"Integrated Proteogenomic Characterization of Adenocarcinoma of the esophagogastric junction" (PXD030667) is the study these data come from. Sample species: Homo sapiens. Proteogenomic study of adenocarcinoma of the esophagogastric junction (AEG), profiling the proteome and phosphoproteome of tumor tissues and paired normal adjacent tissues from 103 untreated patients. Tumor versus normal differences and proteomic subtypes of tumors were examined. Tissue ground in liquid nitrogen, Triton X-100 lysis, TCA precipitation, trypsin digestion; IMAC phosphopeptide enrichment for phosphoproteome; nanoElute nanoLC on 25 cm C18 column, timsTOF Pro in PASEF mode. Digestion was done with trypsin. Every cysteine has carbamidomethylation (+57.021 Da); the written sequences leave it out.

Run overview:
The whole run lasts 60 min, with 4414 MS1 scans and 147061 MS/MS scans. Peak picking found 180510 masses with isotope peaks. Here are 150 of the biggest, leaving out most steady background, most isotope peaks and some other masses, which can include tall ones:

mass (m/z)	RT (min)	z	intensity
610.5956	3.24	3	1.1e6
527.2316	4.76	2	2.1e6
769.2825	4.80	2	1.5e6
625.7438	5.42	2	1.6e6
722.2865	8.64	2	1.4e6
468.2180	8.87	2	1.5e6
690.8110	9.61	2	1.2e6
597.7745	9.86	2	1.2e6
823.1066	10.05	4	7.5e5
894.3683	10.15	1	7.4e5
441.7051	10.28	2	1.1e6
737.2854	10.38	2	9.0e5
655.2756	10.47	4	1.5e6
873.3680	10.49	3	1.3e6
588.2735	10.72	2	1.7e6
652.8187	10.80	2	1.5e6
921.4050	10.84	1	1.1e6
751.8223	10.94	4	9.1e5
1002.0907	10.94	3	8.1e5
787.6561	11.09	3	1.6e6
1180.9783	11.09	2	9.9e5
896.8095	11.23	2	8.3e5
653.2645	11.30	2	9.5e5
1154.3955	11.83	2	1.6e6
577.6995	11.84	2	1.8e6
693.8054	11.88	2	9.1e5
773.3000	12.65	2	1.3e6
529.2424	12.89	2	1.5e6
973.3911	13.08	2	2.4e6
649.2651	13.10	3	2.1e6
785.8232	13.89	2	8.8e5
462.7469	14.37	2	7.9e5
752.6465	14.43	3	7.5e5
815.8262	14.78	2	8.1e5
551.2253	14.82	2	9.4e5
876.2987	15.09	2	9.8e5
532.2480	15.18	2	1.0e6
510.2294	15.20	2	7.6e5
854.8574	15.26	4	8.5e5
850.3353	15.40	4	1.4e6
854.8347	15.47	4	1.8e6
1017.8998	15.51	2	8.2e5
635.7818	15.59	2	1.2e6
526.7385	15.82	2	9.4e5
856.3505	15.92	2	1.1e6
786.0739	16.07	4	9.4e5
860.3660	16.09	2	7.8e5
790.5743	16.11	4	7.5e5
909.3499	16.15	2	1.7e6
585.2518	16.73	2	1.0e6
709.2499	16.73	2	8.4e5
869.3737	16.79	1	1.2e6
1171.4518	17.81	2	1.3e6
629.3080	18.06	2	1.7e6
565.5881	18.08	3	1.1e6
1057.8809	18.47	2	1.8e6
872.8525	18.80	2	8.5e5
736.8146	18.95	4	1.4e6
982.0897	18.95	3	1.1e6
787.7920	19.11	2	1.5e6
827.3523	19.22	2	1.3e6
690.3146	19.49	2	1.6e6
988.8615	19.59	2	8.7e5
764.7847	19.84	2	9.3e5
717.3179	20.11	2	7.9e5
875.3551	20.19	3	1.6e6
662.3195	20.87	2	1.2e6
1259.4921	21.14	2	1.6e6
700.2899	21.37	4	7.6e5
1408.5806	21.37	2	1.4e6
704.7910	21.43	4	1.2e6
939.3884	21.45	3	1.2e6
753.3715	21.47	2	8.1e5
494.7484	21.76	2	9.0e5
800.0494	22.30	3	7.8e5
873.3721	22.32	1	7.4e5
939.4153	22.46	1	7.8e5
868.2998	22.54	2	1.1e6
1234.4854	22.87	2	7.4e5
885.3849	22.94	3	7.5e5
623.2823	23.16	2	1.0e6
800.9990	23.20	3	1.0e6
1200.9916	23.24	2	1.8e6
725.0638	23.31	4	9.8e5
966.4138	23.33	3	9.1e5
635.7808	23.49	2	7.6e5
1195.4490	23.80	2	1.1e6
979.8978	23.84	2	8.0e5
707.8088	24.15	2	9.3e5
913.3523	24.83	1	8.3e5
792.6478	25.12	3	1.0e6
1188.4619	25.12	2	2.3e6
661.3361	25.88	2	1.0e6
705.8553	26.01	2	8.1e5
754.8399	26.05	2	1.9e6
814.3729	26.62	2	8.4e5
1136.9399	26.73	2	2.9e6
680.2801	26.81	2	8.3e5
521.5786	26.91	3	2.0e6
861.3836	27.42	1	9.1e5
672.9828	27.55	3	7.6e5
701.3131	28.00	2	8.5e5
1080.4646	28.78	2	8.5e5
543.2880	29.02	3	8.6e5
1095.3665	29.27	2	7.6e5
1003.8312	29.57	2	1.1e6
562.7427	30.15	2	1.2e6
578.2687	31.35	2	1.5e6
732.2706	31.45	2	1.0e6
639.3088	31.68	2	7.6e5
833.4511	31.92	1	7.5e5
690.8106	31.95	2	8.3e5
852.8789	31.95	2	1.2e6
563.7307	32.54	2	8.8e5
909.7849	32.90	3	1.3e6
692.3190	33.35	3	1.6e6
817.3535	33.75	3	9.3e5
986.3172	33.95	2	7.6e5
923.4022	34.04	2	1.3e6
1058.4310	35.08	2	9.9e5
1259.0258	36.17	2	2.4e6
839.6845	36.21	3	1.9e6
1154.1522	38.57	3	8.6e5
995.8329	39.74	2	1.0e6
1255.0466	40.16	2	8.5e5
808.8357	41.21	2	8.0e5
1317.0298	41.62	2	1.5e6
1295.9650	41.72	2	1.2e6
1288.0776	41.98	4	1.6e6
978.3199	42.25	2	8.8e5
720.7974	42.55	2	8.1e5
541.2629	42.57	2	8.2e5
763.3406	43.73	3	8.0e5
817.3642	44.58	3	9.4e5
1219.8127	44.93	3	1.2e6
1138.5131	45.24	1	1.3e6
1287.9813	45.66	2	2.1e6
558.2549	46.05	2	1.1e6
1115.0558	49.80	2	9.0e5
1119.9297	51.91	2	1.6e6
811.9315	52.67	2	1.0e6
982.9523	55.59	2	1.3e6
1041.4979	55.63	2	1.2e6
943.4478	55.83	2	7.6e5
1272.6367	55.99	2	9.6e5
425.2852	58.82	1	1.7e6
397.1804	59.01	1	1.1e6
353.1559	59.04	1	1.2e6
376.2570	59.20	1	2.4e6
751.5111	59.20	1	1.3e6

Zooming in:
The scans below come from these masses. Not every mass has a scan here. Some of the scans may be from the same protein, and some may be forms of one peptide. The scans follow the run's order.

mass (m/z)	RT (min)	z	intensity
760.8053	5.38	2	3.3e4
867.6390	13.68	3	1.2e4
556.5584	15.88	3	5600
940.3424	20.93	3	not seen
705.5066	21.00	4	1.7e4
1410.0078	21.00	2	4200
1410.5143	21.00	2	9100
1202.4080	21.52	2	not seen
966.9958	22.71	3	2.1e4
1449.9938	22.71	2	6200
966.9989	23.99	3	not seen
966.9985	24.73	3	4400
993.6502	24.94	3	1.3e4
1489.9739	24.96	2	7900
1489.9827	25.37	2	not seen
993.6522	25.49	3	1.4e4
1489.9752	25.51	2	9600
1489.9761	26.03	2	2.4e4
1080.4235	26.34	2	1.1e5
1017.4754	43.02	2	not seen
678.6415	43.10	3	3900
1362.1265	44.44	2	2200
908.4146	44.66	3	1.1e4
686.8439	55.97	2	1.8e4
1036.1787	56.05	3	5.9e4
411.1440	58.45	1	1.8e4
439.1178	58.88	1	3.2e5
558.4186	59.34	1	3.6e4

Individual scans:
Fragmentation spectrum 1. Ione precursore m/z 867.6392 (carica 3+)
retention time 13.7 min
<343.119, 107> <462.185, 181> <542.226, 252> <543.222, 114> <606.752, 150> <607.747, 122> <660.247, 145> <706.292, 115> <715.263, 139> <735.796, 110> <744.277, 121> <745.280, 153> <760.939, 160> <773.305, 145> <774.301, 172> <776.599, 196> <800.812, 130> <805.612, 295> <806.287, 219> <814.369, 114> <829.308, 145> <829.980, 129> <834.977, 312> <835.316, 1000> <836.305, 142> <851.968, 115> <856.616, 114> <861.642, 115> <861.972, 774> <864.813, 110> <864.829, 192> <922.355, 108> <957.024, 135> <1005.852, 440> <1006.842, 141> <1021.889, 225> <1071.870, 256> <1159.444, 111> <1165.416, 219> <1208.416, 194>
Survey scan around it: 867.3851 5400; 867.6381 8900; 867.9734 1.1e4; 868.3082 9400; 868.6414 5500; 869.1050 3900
Proposed peptide: GESSTES(+79.97)DEEEEEGCGHTHCVR (moderate) or GESS(+79.97)TESDEEEEEGCGHTHCVR (very weak)
Peak labels (first sequence): 343.12: b4-H2O; 462.19: b5; 542.23: y9^2+; 606.75: y10^2+; 660.25: b7-H3PO4; 735.80: y12^2+; 834.98: p-H3PO4^3+; 861.64: p-H2O^3+; 861.97: p-NH3^3+; 864.83: y14^2+; 922.36: y15^2+; 1005.85: y16^2+

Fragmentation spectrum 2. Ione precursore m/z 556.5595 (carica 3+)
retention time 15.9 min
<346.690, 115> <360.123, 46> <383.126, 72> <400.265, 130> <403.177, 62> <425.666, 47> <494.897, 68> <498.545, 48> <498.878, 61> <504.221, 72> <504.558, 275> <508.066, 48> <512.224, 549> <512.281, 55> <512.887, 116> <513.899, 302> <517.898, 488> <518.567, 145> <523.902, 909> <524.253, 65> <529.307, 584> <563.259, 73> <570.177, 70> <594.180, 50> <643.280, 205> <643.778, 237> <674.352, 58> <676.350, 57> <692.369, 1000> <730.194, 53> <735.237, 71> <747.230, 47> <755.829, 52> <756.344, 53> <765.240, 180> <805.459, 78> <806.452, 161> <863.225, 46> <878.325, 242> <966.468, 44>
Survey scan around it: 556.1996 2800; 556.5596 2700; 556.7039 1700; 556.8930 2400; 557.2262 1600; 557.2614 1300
Proposed peptide: S(+79.97)SKCCCIYEKPR (weak) or SS(+79.97)KCCCIYEKPR (weak)
Peak labels (first sequence): 346.69: y5^2+; 383.13: b3; 400.27: y3; 512.28: y4-NH3; 523.90: p-H3PO4^3+; 529.31: y4; 563.26: y8^2+; 594.18: int(CCCI); 643.28: y9^2+; 643.78: y9^2+ 13C; 674.35: y5-H2O; 692.37: y5; 765.24: b6-H3PO4; 805.46: y6; 863.23: b6; 878.33: b7-H3PO4

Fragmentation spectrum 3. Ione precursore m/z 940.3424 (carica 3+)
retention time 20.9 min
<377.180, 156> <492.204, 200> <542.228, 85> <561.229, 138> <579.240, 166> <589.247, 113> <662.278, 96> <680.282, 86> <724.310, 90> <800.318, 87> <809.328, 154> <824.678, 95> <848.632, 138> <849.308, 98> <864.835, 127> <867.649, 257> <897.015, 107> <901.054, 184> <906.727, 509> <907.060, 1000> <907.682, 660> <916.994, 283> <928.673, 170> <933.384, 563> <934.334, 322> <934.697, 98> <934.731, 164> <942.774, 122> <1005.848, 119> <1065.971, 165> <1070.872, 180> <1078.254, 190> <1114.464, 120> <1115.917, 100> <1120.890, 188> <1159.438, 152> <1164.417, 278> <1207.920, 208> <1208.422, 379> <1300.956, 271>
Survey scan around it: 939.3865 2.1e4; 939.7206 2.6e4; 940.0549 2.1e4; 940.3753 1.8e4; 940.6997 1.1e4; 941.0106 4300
Proposed peptide: AFGESSTES(+79.97)DEEEEEGCGHTHCVR (strong)
Peak labels: 492.20: b5; 542.23: y9^2+; 561.23: b6-H2O; 579.24: b6; 662.28: b7-H2O; 680.28: b7; 800.32: y13^2+; 809.33: b8; 848.63: y21^3+; 864.84: y14^2+; 907.68: p-H3PO4^3+; 934.33: p-H2O^3+; 1005.85: y16^2+; 1120.89: y18^2+; 1164.42: y19^2+; 1207.92: y20^2+; 1208.42: y20^2+ 13C; 1300.96: y22^2+

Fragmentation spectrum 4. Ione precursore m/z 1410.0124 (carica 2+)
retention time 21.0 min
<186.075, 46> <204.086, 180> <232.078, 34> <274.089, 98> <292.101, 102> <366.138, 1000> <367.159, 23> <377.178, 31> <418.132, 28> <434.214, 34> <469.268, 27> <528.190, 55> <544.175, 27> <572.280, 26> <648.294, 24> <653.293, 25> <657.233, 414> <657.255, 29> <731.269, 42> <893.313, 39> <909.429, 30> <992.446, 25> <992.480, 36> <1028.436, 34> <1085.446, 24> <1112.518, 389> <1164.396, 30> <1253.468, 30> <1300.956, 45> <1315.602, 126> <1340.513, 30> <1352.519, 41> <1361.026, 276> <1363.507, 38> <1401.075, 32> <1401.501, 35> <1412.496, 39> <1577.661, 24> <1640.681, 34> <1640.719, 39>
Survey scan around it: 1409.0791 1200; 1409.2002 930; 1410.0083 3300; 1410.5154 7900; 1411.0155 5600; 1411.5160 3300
Proposed peptide: AFGESSTESDEEEEEGCGHT(+79.97)HCVR (very weak) or AFGESSTES(+79.97)DEEEEEGCGHTHCVR (very weak) or AFGESS(+79.97)TESDEEEEEGCGHTHCVR (very weak) or AFGES(+79.97)STESDEEEEEGCGHTHCVR (very weak)
Peak labels (first sequence): 434.21: y3; 1164.40: y19^2+; 1300.96: y22^2+; 1361.03: p-H3PO4^2+; 1401.50: p-NH3^2+

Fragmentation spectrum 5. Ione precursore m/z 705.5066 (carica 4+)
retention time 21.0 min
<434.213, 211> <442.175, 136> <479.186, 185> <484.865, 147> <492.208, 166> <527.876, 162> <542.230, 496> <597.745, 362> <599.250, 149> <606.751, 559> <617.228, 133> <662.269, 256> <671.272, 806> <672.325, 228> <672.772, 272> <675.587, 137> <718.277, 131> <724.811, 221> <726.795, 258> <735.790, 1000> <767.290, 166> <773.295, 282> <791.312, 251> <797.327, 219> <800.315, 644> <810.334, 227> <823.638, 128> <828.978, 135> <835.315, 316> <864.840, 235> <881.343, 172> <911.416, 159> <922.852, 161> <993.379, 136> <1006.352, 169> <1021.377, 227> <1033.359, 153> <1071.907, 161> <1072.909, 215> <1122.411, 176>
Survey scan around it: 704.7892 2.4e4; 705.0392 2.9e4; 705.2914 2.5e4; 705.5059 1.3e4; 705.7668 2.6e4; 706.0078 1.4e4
Same neutral mass as scan 3, at another charge and at about the same time. Recurring here: that scan's b5, y9^2+, y13^2+ and y14^2+.
Proposed peptide: AFGESSTES(+79.97)DEEEEEGCGHTHCVR (moderate) or AFGESST(+79.97)ESDEEEEEGCGHTHCVR (very weak) or AFGESS(+79.97)TESDEEEEEGCGHTHCVR (very weak)
Peak labels (first sequence): 434.21: y3; 492.21: b5; 542.23: y9^2+; 597.75: y10-H2O^2+; 606.75: y10^2+; 662.27: b7-H2O; 671.27: y11^2+; 672.33: y5; 726.80: y12-H2O^2+; 735.79: y12^2+; 791.31: b8-H2O; 800.32: y13^2+; 864.84: y14^2+; 993.38: b10-H3PO4; 1021.38: y17-H3PO4^2+; 1071.91: y18-H3PO4^2+; 1122.41: b11-H3PO4

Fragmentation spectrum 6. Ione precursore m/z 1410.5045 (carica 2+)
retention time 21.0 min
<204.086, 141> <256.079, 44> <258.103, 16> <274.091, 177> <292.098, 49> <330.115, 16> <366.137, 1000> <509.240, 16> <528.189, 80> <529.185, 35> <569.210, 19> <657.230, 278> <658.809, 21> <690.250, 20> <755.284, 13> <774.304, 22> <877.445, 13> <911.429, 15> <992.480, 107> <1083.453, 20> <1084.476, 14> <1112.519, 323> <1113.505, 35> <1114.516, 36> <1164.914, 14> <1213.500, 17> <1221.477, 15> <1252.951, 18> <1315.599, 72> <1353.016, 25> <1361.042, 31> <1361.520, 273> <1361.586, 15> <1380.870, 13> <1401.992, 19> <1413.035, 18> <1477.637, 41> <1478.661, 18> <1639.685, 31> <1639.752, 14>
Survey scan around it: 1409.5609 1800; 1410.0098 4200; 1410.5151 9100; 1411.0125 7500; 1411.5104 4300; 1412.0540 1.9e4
Proposed peptide: AFGESSTES(+79.97)DEEEEEGCGHTHCVR picked at isotope +1 (very weak) or AFGES(+79.97)STESDEEEEEGCGHTHCVR picked at isotope +1 (very weak) or AFGESS(+79.97)TESDEEEEEGCGHTHCVR picked at isotope +1 (very weak) or AFGESST(+79.97)ESDEEEEEGCGHTHCVR picked at isotope +1 (very weak)
Peak labels (first sequence): 1083.45: y9; 1361.04: p-H3PO4^2+

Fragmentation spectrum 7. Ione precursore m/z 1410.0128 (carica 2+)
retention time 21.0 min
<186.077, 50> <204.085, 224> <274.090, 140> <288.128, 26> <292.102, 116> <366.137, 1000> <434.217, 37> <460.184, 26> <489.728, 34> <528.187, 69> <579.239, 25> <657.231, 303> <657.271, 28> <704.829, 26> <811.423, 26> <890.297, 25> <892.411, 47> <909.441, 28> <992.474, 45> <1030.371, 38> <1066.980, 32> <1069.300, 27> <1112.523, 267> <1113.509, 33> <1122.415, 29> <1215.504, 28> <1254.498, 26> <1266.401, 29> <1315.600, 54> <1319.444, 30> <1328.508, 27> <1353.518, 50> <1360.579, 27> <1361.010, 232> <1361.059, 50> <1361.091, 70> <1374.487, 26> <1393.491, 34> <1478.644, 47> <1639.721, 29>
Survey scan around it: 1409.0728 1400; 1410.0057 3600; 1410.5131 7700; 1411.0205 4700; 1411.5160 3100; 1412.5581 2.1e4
Proposed peptide: AFGESSTES(+79.97)DEEEEEGCGHTHCVR (very weak) or AFGESSTESDEEEEEGCGHT(+79.97)HCVR (very weak) or AFGESST(+79.97)ESDEEEEEGCGHTHCVR (very weak)
Peak labels (first sequence): 434.22: y3; 579.24: b6; 1122.42: b11-H3PO4; 1361.01: p-H3PO4^2+; 1374.49: y23^2+

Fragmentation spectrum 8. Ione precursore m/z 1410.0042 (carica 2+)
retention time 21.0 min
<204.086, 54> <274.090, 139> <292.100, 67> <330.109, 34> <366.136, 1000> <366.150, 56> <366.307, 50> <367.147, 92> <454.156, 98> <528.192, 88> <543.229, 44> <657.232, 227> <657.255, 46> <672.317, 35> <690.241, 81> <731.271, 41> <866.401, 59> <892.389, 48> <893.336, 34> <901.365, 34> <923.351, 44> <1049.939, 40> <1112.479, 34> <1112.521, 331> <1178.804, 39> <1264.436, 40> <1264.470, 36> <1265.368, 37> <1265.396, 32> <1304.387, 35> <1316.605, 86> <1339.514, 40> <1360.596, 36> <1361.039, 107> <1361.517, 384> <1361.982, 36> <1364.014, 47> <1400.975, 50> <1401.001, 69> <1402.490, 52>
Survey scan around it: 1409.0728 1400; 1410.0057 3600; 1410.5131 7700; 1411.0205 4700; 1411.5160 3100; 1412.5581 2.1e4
Proposed peptide: AFGESSTES(+79.97)DEEEEEGCGHTHCVR (very weak) or AFGESS(+79.97)TESDEEEEEGCGHTHCVR (very weak) or AFGES(+79.97)STESDEEEEEGCGHTHCVR (very weak) or AFGESST(+79.97)ESDEEEEEGCGHTHCVR (very weak)
Peak labels (first sequence): 672.32: y5; 866.40: y7; 1264.44: b22-H2O^2+; 1361.04: p-H3PO4^2+; 1401.00: p-H2O^2+

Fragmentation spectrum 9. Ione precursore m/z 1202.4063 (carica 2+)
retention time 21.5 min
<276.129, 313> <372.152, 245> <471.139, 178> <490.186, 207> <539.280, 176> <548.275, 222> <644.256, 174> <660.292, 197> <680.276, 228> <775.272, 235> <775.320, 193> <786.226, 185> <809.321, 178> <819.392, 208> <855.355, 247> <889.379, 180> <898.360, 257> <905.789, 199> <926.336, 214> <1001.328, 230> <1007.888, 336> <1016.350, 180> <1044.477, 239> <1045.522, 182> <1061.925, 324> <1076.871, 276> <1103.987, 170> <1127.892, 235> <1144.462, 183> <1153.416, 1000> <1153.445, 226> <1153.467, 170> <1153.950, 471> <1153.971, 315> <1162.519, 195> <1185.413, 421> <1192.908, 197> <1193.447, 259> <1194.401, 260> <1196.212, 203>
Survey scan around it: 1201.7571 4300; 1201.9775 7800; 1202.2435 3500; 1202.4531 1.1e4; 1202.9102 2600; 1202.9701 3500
Proposed peptide: AFGESSTES(+79.97)DEEEEEGCGHTH (very weak) or AFGESSTESDEEEEEGCGHT(+79.97)H (very weak)
Peak labels (first sequence): 276.13: b3; 680.28: b7; 809.32: b8; 926.34: y8; 1153.42: p-H3PO4^2+

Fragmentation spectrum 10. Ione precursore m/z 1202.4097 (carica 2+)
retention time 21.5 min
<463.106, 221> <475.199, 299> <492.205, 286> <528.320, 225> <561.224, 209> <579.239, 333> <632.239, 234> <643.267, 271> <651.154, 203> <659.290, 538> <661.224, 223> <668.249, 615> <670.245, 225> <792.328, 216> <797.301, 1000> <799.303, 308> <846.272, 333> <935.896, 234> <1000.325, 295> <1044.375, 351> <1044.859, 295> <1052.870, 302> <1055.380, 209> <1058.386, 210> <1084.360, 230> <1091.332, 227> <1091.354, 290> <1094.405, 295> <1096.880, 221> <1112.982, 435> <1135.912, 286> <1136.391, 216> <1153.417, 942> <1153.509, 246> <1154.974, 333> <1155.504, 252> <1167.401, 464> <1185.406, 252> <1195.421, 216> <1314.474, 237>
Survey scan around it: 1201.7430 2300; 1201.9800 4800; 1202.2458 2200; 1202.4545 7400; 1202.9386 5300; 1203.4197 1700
Relative to scan 3, the neutral mass is about 415.20 Da lighter. Shared peaks include scan 3's b5 and b6. Moved by the same mass, divided by the ion's charge: scan 3's y20^2+ to 1000.33 (y17^2+ here).
Proposed peptide: AFGESSTES(+79.97)DEEEEEGCGHTH (weak) or AFGESST(+79.97)ESDEEEEEGCGHTH (very weak) or AFGESS(+79.97)TESDEEEEEGCGHTH (very weak)
Peak labels (first sequence): 492.21: b5; 561.22: b6-H2O; 579.24: b6; 668.25: y6; 797.30: y7; 1000.33: y17^2+; 1044.38: y19-H3PO4^2+; 1055.38: y9; 1084.36: y19-H2O^2+; 1091.35: b10; 1153.42: p-H3PO4^2+

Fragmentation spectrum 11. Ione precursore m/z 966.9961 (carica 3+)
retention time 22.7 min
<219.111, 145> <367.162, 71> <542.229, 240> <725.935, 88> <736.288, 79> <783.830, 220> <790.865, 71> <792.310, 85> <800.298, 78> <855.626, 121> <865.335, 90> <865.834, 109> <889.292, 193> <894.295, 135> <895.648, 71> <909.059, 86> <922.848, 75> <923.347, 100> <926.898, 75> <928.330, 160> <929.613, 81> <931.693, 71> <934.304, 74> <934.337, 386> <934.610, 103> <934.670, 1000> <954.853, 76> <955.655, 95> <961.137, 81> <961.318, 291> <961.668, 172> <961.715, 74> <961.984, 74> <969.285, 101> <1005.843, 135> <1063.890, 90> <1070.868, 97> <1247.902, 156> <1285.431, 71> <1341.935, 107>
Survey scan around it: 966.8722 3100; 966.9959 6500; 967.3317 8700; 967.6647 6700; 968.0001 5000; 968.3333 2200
Proposed peptide: AFGES(+79.97)STES(+79.97)DEEEEEGCGHTHCVR (very weak) or AFGESS(+79.97)TES(+79.97)DEEEEEGCGHTHCVR (very weak) or AFGESST(+79.97)ES(+79.97)DEEEEEGCGHTHCVR (very weak)
Peak labels (first sequence): 219.11: b2; 542.23: y9^2+; 889.29: b8; 894.30: y22^3+; 934.34: p-H3PO4^3+; 934.67: p-H3PO4^3+ 13C; 961.32: p-NH3^3+; 1005.84: y16^2+; 1247.90: y20^2+

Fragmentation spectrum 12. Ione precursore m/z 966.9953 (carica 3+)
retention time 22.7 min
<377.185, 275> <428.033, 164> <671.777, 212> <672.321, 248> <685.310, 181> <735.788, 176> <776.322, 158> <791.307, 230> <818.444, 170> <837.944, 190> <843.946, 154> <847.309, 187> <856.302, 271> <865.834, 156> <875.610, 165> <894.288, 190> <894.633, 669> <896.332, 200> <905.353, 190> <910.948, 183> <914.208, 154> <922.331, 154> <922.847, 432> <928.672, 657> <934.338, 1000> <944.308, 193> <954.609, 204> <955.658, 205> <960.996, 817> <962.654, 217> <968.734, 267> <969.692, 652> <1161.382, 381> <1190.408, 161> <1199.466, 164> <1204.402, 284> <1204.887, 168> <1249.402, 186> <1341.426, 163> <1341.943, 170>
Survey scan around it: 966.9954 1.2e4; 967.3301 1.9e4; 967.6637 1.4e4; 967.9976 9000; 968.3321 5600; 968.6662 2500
Proposed peptide: AFGESS(+79.97)TES(+79.97)DEEEEEGCGHTHCVR (very weak) or AFGES(+79.97)STES(+79.97)DEEEEEGCGHTHCVR (very weak) or AFGESST(+79.97)ES(+79.97)DEEEEEGCGHTHCVR (very weak) or AFGES(+79.97)S(+79.97)TESDEEEEEGCGHTHCVR (very weak)
Peak labels (first sequence): 672.32: y5; 735.79: y12^2+; 791.31: b8-H3PO4; 934.34: p-H3PO4^3+; 961.00: p-H2O^3+; 1204.40: y19^2+

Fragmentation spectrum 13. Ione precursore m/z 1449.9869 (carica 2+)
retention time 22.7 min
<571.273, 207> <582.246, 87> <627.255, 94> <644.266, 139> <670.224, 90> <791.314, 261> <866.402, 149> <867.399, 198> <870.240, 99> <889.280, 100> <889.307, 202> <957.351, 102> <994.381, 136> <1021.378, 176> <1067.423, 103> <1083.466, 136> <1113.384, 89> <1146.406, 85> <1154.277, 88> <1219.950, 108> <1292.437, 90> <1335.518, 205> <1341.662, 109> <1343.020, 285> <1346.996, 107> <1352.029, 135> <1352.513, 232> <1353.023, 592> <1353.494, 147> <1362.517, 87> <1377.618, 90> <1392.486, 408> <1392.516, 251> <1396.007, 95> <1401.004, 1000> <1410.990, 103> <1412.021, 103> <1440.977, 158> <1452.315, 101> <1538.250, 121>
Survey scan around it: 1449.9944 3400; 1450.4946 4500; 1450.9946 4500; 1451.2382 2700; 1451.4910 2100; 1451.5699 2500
Proposed peptide: AFGES(+79.97)STES(+79.97)DEEEEEGCGHTHCVR (very weak) or AFGESS(+79.97)TES(+79.97)DEEEEEGCGHTHCVR (very weak) or AFGESST(+79.97)ES(+79.97)DEEEEEGCGHTHCVR (very weak)
Peak labels (first sequence): 571.27: y4; 791.31: b8-H3PO4; 866.40: y7; 889.31: b8; 1021.38: y17-H3PO4^2+; 1083.47: y9; 1401.00: p-H3PO4^2+; 1440.98: p-H2O^2+

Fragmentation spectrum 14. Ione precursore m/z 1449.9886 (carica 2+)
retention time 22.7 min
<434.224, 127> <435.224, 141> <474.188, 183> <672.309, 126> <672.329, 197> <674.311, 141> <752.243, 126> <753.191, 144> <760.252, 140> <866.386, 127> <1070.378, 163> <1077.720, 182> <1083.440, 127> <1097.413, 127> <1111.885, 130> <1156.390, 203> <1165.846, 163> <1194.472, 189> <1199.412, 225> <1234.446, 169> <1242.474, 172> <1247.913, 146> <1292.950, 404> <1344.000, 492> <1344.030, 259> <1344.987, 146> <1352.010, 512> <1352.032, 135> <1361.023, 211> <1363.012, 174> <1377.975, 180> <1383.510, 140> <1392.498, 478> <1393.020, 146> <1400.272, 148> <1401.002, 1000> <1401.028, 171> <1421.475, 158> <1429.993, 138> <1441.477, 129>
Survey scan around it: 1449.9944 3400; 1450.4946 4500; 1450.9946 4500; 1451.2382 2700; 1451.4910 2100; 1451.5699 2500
Proposed peptide: AFGESST(+79.97)ES(+79.97)DEEEEEGCGHTHCVR (very weak) or AFGES(+79.97)STES(+79.97)DEEEEEGCGHTHCVR (very weak) or AFGESS(+79.97)TES(+79.97)DEEEEEGCGHTHCVR (very weak) or AFGESST(+79.97)ESDEEEEEGCGHT(+79.97)HCVR (very weak)
Peak labels (first sequence): 434.22: y3; 672.33: y5; 760.25: b7; 1070.38: y17^2+; 1083.44: y9; 1111.89: y18-H3PO4^2+; 1194.47: y10-H2O; 1247.91: y20^2+; 1401.00: p-H3PO4^2+; 1441.48: p-NH3^2+

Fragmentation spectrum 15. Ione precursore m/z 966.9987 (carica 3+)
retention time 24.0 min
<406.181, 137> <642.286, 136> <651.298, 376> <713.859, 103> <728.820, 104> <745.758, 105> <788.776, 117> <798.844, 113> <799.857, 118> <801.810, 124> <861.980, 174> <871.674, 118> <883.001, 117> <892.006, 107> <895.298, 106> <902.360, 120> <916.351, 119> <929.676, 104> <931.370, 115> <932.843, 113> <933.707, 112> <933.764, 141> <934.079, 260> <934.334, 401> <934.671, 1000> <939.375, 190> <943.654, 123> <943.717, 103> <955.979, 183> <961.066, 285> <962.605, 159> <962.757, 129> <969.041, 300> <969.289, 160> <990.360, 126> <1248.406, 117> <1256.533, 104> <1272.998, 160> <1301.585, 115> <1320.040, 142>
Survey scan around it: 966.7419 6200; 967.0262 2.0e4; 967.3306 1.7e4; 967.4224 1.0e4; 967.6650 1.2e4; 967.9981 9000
Proposed peptide: AFGES(+79.97)STESDEEEEEGCGHT(+79.97)HCVR (very weak) or AFGESS(+79.97)TESDEEEEEGCGHT(+79.97)HCVR (very weak) or AFGESSTES(+79.97)DEEEEEGCGHT(+79.97)HCVR (very weak) or AFGES(+79.97)STES(+79.97)DEEEEEGCGHTHCVR (very weak)
Peak labels (first sequence): 934.33: p-H3PO4^3+; 934.67: p-H3PO4^3+ 13C

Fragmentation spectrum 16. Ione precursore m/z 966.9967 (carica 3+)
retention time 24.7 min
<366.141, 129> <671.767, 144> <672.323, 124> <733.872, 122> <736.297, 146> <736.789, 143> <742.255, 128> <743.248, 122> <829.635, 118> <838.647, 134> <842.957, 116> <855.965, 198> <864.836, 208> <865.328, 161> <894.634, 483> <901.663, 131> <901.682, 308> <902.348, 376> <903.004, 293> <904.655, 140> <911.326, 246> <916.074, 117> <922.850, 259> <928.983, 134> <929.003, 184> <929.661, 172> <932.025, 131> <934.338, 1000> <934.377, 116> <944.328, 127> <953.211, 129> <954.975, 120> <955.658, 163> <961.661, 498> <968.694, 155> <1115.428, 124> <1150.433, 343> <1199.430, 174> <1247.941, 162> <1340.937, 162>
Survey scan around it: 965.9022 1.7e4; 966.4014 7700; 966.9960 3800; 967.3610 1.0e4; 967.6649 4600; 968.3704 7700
Proposed peptide: AFGES(+79.97)S(+79.97)TESDEEEEEGCGHTHCVR (very weak) or AFGES(+79.97)STES(+79.97)DEEEEEGCGHTHCVR (very weak) or AFGES(+79.97)ST(+79.97)ESDEEEEEGCGHTHCVR (very weak)
Peak labels (first sequence): 672.32: y5; 742.26: b7-H3PO4; 864.84: y14^2+; 934.34: p-H3PO4^3+; 1115.43: y19-H3PO4^2+; 1340.94: y22^2+

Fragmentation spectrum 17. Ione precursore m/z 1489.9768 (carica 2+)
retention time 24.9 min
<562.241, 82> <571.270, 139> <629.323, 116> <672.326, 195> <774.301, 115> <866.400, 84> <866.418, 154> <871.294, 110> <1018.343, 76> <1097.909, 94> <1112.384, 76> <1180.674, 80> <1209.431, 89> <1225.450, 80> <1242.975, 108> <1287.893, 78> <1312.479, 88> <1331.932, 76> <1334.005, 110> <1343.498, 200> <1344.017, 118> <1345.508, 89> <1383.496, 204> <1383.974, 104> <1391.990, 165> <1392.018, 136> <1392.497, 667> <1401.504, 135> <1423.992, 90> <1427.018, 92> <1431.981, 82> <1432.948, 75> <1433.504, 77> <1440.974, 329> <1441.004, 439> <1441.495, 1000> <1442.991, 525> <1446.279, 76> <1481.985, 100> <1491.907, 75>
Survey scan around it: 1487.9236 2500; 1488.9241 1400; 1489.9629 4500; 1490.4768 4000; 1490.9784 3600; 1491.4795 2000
Proposed peptide: AFGES(+79.97)S(+79.97)TES(+79.97)DEEEEEGCGHTHCVR (weak) or AFGESS(+79.97)T(+79.97)ES(+79.97)DEEEEEGCGHTHCVR (very weak) or AFGES(+79.97)ST(+79.97)ES(+79.97)DEEEEEGCGHTHCVR (very weak) or AFGES(+79.97)S(+79.97)T(+79.97)ESDEEEEEGCGHTHCVR (very weak)
Peak labels (first sequence): 571.27: y4; 672.33: y5; 866.40: y7; 871.29: b8-H3PO4; 1112.38: y18-NH3^2+; 1287.89: y20^2+; 1331.93: y22-H3PO4^2+; 1441.00: p-H3PO4^2+; 1441.50: p-H3PO4^2+ 13C

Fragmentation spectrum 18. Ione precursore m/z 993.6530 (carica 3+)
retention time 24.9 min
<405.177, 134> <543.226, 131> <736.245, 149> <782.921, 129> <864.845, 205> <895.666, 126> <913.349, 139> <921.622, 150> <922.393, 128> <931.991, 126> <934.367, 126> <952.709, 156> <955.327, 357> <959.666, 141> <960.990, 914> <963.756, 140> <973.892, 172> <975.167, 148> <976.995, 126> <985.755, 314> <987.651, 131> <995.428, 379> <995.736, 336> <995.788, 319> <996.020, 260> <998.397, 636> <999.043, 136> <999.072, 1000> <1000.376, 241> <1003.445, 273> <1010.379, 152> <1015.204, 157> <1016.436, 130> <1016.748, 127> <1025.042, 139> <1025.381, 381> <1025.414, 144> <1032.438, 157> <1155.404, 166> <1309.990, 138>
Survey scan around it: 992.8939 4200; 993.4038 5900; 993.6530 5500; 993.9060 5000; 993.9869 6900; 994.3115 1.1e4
Proposed peptide: AFGES(+79.97)STES(+79.97)DEEEEEGCGHT(+79.97)HCVR (very weak) or AFGES(+79.97)ST(+79.97)ESDEEEEEGCGHT(+79.97)HCVR (very weak) or AFGES(+79.97)S(+79.97)TESDEEEEEGCGHT(+79.97)HCVR (very weak) or AFGES(+79.97)S(+79.97)TES(+79.97)DEEEEEGCGHTHCVR (very weak)
Peak labels (first sequence): 405.18: b4; 913.35: y15-H3PO4^2+; 960.99: p-H3PO4^3+; 987.65: p-H2O^3+; 1155.40: y19-H3PO4^2+

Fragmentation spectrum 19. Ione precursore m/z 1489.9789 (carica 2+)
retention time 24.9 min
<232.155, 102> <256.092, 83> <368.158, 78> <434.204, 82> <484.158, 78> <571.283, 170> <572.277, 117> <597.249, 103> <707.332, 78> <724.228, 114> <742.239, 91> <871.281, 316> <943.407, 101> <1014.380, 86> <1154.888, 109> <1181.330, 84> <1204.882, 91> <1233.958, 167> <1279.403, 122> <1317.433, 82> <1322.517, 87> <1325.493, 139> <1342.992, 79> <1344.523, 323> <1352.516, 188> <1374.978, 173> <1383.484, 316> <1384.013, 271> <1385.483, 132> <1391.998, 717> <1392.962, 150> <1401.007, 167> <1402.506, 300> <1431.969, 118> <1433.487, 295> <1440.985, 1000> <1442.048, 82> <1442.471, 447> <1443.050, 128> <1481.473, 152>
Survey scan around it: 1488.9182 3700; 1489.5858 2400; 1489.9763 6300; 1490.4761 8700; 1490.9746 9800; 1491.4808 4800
Proposed peptide: AFGES(+79.97)S(+79.97)TESDEEEEEGCGHT(+79.97)HCVR (very weak) or AFGES(+79.97)S(+79.97)TES(+79.97)DEEEEEGCGHTHCVR (very weak) or AFGES(+79.97)STES(+79.97)DEEEEEGCGHT(+79.97)HCVR (very weak) or AFGESS(+79.97)T(+79.97)ESDEEEEEGCGHT(+79.97)HCVR (very weak)
Peak labels (first sequence): 571.28: y4; 742.24: b7-H3PO4; 871.28: b8-H3PO4; 1279.40: y20-NH3^2+; 1440.99: p-H3PO4^2+; 1481.47: p-NH3^2+

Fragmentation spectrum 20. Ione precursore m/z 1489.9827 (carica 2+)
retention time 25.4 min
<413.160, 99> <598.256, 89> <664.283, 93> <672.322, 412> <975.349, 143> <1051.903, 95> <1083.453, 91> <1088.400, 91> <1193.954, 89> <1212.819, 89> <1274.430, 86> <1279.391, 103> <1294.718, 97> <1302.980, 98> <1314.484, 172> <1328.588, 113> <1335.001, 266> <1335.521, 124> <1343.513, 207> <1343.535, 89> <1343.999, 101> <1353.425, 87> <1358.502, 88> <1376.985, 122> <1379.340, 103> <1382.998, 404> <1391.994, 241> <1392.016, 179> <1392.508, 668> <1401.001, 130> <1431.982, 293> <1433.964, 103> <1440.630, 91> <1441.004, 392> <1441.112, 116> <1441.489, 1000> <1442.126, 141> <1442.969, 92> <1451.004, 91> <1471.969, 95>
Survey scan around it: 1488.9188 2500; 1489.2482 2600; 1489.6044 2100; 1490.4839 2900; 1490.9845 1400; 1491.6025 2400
Proposed peptide: AFGES(+79.97)S(+79.97)TES(+79.97)DEEEEEGCGHTHCVR (very weak) or AFGESS(+79.97)T(+79.97)ES(+79.97)DEEEEEGCGHTHCVR (very weak) or AFGES(+79.97)ST(+79.97)ES(+79.97)DEEEEEGCGHTHCVR (very weak) or AFGES(+79.97)S(+79.97)T(+79.97)ESDEEEEEGCGHTHCVR (very weak)
Peak labels (first sequence): 672.32: y5; 1083.45: y9; 1279.39: y20-NH3^2+; 1441.00: p-H3PO4^2+

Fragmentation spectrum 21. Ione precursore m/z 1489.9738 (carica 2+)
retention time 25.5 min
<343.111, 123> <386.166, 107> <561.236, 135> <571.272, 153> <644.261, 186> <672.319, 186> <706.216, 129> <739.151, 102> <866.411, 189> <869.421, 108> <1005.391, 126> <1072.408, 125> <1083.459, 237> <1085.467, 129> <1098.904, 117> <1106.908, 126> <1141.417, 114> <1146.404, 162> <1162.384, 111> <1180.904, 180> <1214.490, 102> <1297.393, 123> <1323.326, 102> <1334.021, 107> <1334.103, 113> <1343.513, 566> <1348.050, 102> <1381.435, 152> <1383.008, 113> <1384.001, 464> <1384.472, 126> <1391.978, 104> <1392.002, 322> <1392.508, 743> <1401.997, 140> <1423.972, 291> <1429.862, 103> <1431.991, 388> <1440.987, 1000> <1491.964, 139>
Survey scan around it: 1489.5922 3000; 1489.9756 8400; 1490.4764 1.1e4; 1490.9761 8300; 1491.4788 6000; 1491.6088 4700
Proposed peptide: AFGES(+79.97)S(+79.97)TES(+79.97)DEEEEEGCGHTHCVR (very weak) or AFGESS(+79.97)T(+79.97)ES(+79.97)DEEEEEGCGHTHCVR (very weak) or AFGES(+79.97)ST(+79.97)ES(+79.97)DEEEEEGCGHTHCVR (very weak) or AFGES(+79.97)S(+79.97)T(+79.97)ESDEEEEEGCGHTHCVR (very weak)
Peak labels (first sequence): 571.27: y4; 672.32: y5; 866.41: y7; 1083.46: y9; 1440.99: p-H3PO4^2+

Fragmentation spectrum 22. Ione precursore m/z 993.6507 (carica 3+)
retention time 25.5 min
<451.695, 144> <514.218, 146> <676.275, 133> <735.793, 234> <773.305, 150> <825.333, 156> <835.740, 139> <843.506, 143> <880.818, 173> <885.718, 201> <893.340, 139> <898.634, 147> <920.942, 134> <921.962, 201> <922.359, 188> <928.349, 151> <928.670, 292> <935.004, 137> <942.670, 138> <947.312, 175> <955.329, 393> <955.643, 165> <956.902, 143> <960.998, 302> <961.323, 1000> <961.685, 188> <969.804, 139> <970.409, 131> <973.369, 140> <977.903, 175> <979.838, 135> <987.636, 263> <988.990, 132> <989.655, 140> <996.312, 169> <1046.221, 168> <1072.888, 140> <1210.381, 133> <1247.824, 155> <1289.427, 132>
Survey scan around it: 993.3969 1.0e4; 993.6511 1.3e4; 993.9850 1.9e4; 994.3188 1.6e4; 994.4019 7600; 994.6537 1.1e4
Proposed peptide: AFGES(+79.97)S(+79.97)TES(+79.97)DEEEEEGCGHTHCVR (very weak) or AFGES(+79.97)ST(+79.97)ES(+79.97)DEEEEEGCGHTHCVR (very weak) or AFGESS(+79.97)T(+79.97)ES(+79.97)DEEEEEGCGHTHCVR (very weak) or AFGES(+79.97)S(+79.97)T(+79.97)ESDEEEEEGCGHTHCVR (very weak)
Peak labels (first sequence): 735.79: y12^2+; 922.36: y15^2+; 961.00: p-H3PO4^3+; 987.64: p-H2O^3+

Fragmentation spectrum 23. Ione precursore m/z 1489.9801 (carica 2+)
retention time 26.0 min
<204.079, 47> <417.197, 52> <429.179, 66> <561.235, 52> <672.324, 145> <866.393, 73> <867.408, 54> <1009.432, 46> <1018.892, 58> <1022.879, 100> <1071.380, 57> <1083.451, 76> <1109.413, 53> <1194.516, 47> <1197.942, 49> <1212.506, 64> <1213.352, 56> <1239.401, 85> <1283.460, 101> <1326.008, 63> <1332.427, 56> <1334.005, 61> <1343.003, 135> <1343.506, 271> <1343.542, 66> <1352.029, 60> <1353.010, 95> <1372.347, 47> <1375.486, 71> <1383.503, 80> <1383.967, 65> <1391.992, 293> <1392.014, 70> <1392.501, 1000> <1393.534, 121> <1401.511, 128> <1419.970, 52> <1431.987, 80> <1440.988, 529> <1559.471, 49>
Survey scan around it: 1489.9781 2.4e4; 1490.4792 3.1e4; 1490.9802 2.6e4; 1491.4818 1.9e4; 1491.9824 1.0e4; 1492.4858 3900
Proposed peptide: AFGES(+79.97)S(+79.97)TES(+79.97)DEEEEEGCGHTHCVR (very weak) or AFGESS(+79.97)T(+79.97)ES(+79.97)DEEEEEGCGHTHCVR (very weak) or AFGES(+79.97)ST(+79.97)ES(+79.97)DEEEEEGCGHTHCVR (very weak) or AFGES(+79.97)S(+79.97)T(+79.97)ESDEEEEEGCGHTHCVR (very weak)
Peak labels (first sequence): 417.20: y3-NH3; 672.32: y5; 866.39: y7; 1083.45: y9; 1212.51: y10; 1440.99: p-H3PO4^2+

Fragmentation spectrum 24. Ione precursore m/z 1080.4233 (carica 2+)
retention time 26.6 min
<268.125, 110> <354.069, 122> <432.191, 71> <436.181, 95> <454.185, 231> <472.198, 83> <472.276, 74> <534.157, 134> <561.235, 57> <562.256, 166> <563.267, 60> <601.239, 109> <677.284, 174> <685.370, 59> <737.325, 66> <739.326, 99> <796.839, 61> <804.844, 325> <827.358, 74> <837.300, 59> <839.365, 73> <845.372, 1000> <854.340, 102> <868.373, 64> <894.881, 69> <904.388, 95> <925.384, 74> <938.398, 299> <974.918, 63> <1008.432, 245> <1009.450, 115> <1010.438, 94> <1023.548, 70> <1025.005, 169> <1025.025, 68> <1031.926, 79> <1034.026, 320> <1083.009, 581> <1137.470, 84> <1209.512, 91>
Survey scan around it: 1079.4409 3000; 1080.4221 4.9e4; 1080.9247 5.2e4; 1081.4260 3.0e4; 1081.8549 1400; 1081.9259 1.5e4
Proposed peptide: DASPTPS(+79.97)TDAEYPAN(+0.98)GSGADR (moderate)
Peak labels: 454.19: b5-H2O; 472.20: b5; 562.26: y6; 677.28: y7; 739.33: b8-H3PO4; 827.36: y9-H2O; 837.30: b8; 845.37: y9; 854.34: b9-H3PO4; 894.88: y18-H3PO4^2+; 925.38: b10-H3PO4; 938.40: y19-H3PO4^2+; 1008.43: y10; 1137.47: y11

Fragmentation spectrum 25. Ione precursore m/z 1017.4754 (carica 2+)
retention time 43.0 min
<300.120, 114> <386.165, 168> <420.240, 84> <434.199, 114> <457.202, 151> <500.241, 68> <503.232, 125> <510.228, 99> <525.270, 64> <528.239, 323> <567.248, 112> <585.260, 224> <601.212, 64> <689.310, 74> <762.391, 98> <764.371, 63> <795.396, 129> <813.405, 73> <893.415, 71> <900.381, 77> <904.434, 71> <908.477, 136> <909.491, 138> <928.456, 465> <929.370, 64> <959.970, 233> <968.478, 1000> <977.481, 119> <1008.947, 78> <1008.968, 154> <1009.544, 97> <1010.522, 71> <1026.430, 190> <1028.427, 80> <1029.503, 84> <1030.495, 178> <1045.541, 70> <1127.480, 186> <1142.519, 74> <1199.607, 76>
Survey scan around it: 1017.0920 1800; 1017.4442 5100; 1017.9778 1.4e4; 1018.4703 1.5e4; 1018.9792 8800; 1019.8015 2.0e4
Proposed peptide: NRYS(+79.97)WLLQEQSETATK (strong)
Peak labels: 386.17: int(QEQ); 420.24: y4; 503.23: b4-H3PO4; 601.21: b4; 689.31: b5-H3PO4; 764.37: y7; 893.42: y8; 900.38: b6; 968.48: p-H3PO4^2+; 1008.95: p-NH3^2+

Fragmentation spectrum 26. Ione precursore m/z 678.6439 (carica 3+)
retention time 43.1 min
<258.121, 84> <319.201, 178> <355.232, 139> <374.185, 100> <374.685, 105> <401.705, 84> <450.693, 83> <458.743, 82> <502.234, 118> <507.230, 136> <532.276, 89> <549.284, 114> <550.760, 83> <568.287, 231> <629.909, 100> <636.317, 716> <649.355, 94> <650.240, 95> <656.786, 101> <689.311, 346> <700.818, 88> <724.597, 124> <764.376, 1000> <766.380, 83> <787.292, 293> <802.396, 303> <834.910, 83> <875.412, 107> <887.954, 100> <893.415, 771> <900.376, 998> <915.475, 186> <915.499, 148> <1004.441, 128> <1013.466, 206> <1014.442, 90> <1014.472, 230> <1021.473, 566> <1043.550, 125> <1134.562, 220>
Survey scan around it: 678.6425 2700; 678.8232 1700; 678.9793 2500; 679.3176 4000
The same neutral mass as scan 25, at another charge and at about the same time. Shared peaks include scan 25's b6, y7 and y8.
Proposed peptide: NRYS(+79.97)WLLQEQSETATK (very strong)
Peak labels: 319.20: y3; 355.23: int(LLQ); 374.19: y7-NH3^2+; 401.71: b6-H3PO4^2+; 450.69: b6^2+; 502.23: y9-H2O^2+; 507.23: b7^2+; 549.28: y5; 636.32: y6; 689.31: b5-H3PO4; 764.38: y7; 787.29: b5; 802.40: b6-H3PO4; 875.41: y8-H2O; 893.42: y8; 900.38: b6; 915.48: b7-H3PO4; 1004.44: y9-NH3; 1013.47: b7; 1014.47: b7 13C; 1021.47: y9; 1043.55: b8-H3PO4; 1134.56: y10

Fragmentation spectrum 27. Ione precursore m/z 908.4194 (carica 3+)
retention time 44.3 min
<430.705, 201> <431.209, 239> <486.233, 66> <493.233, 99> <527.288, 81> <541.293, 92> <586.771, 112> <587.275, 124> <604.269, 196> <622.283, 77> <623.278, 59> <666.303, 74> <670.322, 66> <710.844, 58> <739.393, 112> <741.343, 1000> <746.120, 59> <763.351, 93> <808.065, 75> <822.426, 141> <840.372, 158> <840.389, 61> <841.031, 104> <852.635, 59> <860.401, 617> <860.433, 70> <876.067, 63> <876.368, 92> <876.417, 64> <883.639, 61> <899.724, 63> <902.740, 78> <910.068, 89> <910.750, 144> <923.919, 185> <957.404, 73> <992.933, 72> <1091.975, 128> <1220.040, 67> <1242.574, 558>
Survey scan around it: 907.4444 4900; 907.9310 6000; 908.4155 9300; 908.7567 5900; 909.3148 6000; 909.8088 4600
Proposed peptide: ATLGPTPTT(+79.97)PPQPPDPSQPPPGPMQH (strong)
Peak labels: 430.71: y8^2+; 541.29: b6; 586.77: y11^2+; 587.28: y11^2+ 13C; 622.28: int(PPDPSQ); 666.30: y6; 739.39: b8; 741.34: y14^2+; 763.35: y7; 822.43: b9-H3PO4; 860.40: y8; 902.74: p-NH3^3+; 992.93: y18^2+; 1091.98: y20^2+; 1242.57: b12

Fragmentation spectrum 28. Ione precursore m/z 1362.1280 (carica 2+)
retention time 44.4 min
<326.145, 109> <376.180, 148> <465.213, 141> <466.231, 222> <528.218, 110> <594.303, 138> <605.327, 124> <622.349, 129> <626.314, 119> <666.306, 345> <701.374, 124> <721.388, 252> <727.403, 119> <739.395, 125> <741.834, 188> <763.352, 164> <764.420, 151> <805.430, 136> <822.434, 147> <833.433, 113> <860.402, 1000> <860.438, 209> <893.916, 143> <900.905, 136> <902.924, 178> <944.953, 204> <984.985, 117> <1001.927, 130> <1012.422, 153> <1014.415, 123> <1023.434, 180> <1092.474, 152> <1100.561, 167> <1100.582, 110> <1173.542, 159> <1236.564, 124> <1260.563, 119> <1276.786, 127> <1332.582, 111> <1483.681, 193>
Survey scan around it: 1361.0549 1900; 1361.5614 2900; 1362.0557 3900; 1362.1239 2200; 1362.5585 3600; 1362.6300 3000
Proposed peptide: ATLGPTPTTPPQPPDPS(+79.97)QPPPGPMQH (very weak) or ATLGPTPTT(+79.97)PPQPPDPSQPPPGPMQH (very weak)
Peak labels (first sequence): 666.31: y6; 721.39: b8-H2O; 739.40: b8; 763.35: y7; 822.43: b9-H2O; 860.40: y8

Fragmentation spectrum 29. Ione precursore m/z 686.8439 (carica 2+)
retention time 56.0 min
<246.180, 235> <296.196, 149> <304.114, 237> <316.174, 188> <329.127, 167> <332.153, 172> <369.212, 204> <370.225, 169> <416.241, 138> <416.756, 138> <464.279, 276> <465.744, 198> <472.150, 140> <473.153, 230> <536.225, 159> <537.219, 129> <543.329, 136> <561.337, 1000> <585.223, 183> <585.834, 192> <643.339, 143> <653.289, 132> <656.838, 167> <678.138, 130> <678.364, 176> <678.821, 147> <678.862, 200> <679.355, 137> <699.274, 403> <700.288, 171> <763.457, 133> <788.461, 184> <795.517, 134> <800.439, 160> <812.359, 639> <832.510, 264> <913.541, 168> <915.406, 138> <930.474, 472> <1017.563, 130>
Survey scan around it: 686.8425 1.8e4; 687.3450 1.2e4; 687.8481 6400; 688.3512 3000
Proposed peptide: IY(+79.97)DLNIPAFVK (very strong)
Peak labels: 246.18: y2; 329.13: a2; 464.28: y4; 472.15: b3; 561.34: y5; 585.22: b4; 699.27: b5; 788.46: y7; 812.36: b6

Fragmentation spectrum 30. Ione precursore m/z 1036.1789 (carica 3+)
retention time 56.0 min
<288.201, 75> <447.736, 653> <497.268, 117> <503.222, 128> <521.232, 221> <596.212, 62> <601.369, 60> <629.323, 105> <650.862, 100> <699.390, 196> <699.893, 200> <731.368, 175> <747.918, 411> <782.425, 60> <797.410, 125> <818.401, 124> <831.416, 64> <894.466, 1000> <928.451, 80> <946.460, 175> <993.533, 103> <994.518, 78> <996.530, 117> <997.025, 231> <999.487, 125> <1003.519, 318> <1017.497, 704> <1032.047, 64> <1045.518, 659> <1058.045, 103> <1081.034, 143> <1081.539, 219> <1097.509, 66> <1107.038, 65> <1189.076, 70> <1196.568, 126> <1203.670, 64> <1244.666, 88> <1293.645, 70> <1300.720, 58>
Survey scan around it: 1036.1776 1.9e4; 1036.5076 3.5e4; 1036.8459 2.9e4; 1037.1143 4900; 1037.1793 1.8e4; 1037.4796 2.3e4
Proposed peptide: NTELELQDPGQVEKEIHKAQNVMAGNGR picked at isotope +1 (very weak) or N(+0.98)TELELQDPGQVEKEIHKAQNVMAGNGR (very weak) or NTELELQ(+0.98)DPGQVEKEIHKAQNVMAGNGR (very weak) or NTELELQDPGQ(+0.98)VEKEIHKAQNVMAGNGR (very weak)
Peak labels (first sequence): 818.40: y8; 946.46: y9; 1017.50: y10; 1097.51: b10

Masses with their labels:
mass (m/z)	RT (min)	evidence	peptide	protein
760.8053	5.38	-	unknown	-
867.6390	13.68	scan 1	GESSTES(+79.97)DEEEEEGCGHTHCVR (site uncertain)	PPP1R11
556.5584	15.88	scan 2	S(+79.97)SKCCCIYEKPR (site uncertain)	PPP1R11
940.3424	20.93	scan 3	AFGESSTES(+79.97)DEEEEEGCGHTHCVR	PPP1R11
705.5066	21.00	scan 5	AFGESSTES(+79.97)DEEEEEGCGHTHCVR (site uncertain)	PPP1R11
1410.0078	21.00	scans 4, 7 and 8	AFGESSTESDEEEEEGCGHT(+79.97)HCVR (only a guess)	PPP1R11, if the peptide is right
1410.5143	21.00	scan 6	AFGESSTES(+79.97)DEEEEEGCGHTHCVR picked at isotope +1 (only a guess)	PPP1R11, if the peptide is right
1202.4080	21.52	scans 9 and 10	AFGESSTES(+79.97)DEEEEEGCGHTH (site uncertain)	PPP1R11
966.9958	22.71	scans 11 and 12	AFGES(+79.97)STES(+79.97)DEEEEEGCGHTHCVR (only a guess)	PPP1R11, if the peptide is right
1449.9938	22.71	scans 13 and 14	AFGESST(+79.97)ES(+79.97)DEEEEEGCGHTHCVR (only a guess)	PPP1R11, if the peptide is right
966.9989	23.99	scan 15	AFGES(+79.97)STESDEEEEEGCGHT(+79.97)HCVR (only a guess)	PPP1R11, if the peptide is right
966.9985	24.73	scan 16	AFGES(+79.97)S(+79.97)TESDEEEEEGCGHTHCVR (only a guess)	PPP1R11, if the peptide is right
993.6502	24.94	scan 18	AFGES(+79.97)STES(+79.97)DEEEEEGCGHT(+79.97)HCVR (only a guess)	PPP1R11, if the peptide is right
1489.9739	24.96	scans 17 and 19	AFGES(+79.97)S(+79.97)TES(+79.97)DEEEEEGCGHTHCVR (only a guess)	PPP1R11, if the peptide is right
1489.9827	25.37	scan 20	AFGES(+79.97)S(+79.97)TES(+79.97)DEEEEEGCGHTHCVR (only a guess)	PPP1R11, if the peptide is right
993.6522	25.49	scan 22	AFGES(+79.97)S(+79.97)TES(+79.97)DEEEEEGCGHTHCVR (only a guess)	PPP1R11, if the peptide is right
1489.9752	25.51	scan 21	AFGES(+79.97)S(+79.97)TES(+79.97)DEEEEEGCGHTHCVR (only a guess)	PPP1R11, if the peptide is right
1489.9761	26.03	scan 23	AFGES(+79.97)S(+79.97)TES(+79.97)DEEEEEGCGHTHCVR (only a guess)	PPP1R11, if the peptide is right
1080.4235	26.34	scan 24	DASPTPS(+79.97)TDAEYPAN(+0.98)GSGADR (uncertain)	NCK2, if the peptide is right
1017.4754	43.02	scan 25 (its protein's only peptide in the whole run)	NRYS(+79.97)WLLQEQSETATK	MX2 (rests on one peptide)
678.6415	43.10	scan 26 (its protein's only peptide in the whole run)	NRYS(+79.97)WLLQEQSETATK	MX2 (rests on one peptide)
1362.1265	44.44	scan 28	ATLGPTPTTPPQPPDPS(+79.97)QPPPGPMQH (only a guess)	PPP1R11, if the peptide is right
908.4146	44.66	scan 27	ATLGPTPTT(+79.97)PPQPPDPSQPPPGPMQH	PPP1R11
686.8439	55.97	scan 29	IY(+79.97)DLNIPAFVK	NCK2
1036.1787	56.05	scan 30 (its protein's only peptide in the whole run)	NTELELQDPGQVEKEIHKAQNVMAGNGR picked at isotope +1 (only a guess)	MX2, if the peptide is right (rests on one peptide)
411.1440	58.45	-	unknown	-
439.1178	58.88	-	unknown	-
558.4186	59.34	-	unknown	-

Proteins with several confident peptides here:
- Scans 1, 2, 3, 5, 10 and 27: 5 peptides of E3 ubiquitin-protein ligase PPP1R11 (PPP1R11, O60927). These scans cover residues 57-92 and 101-126 of its 126 residues. Scans 4, 6, 7, 8, 9, 11, 12, 13, 14, 15, 16, 17, 18, 19, 20, 21, 22, 23 and 28 may belong here too.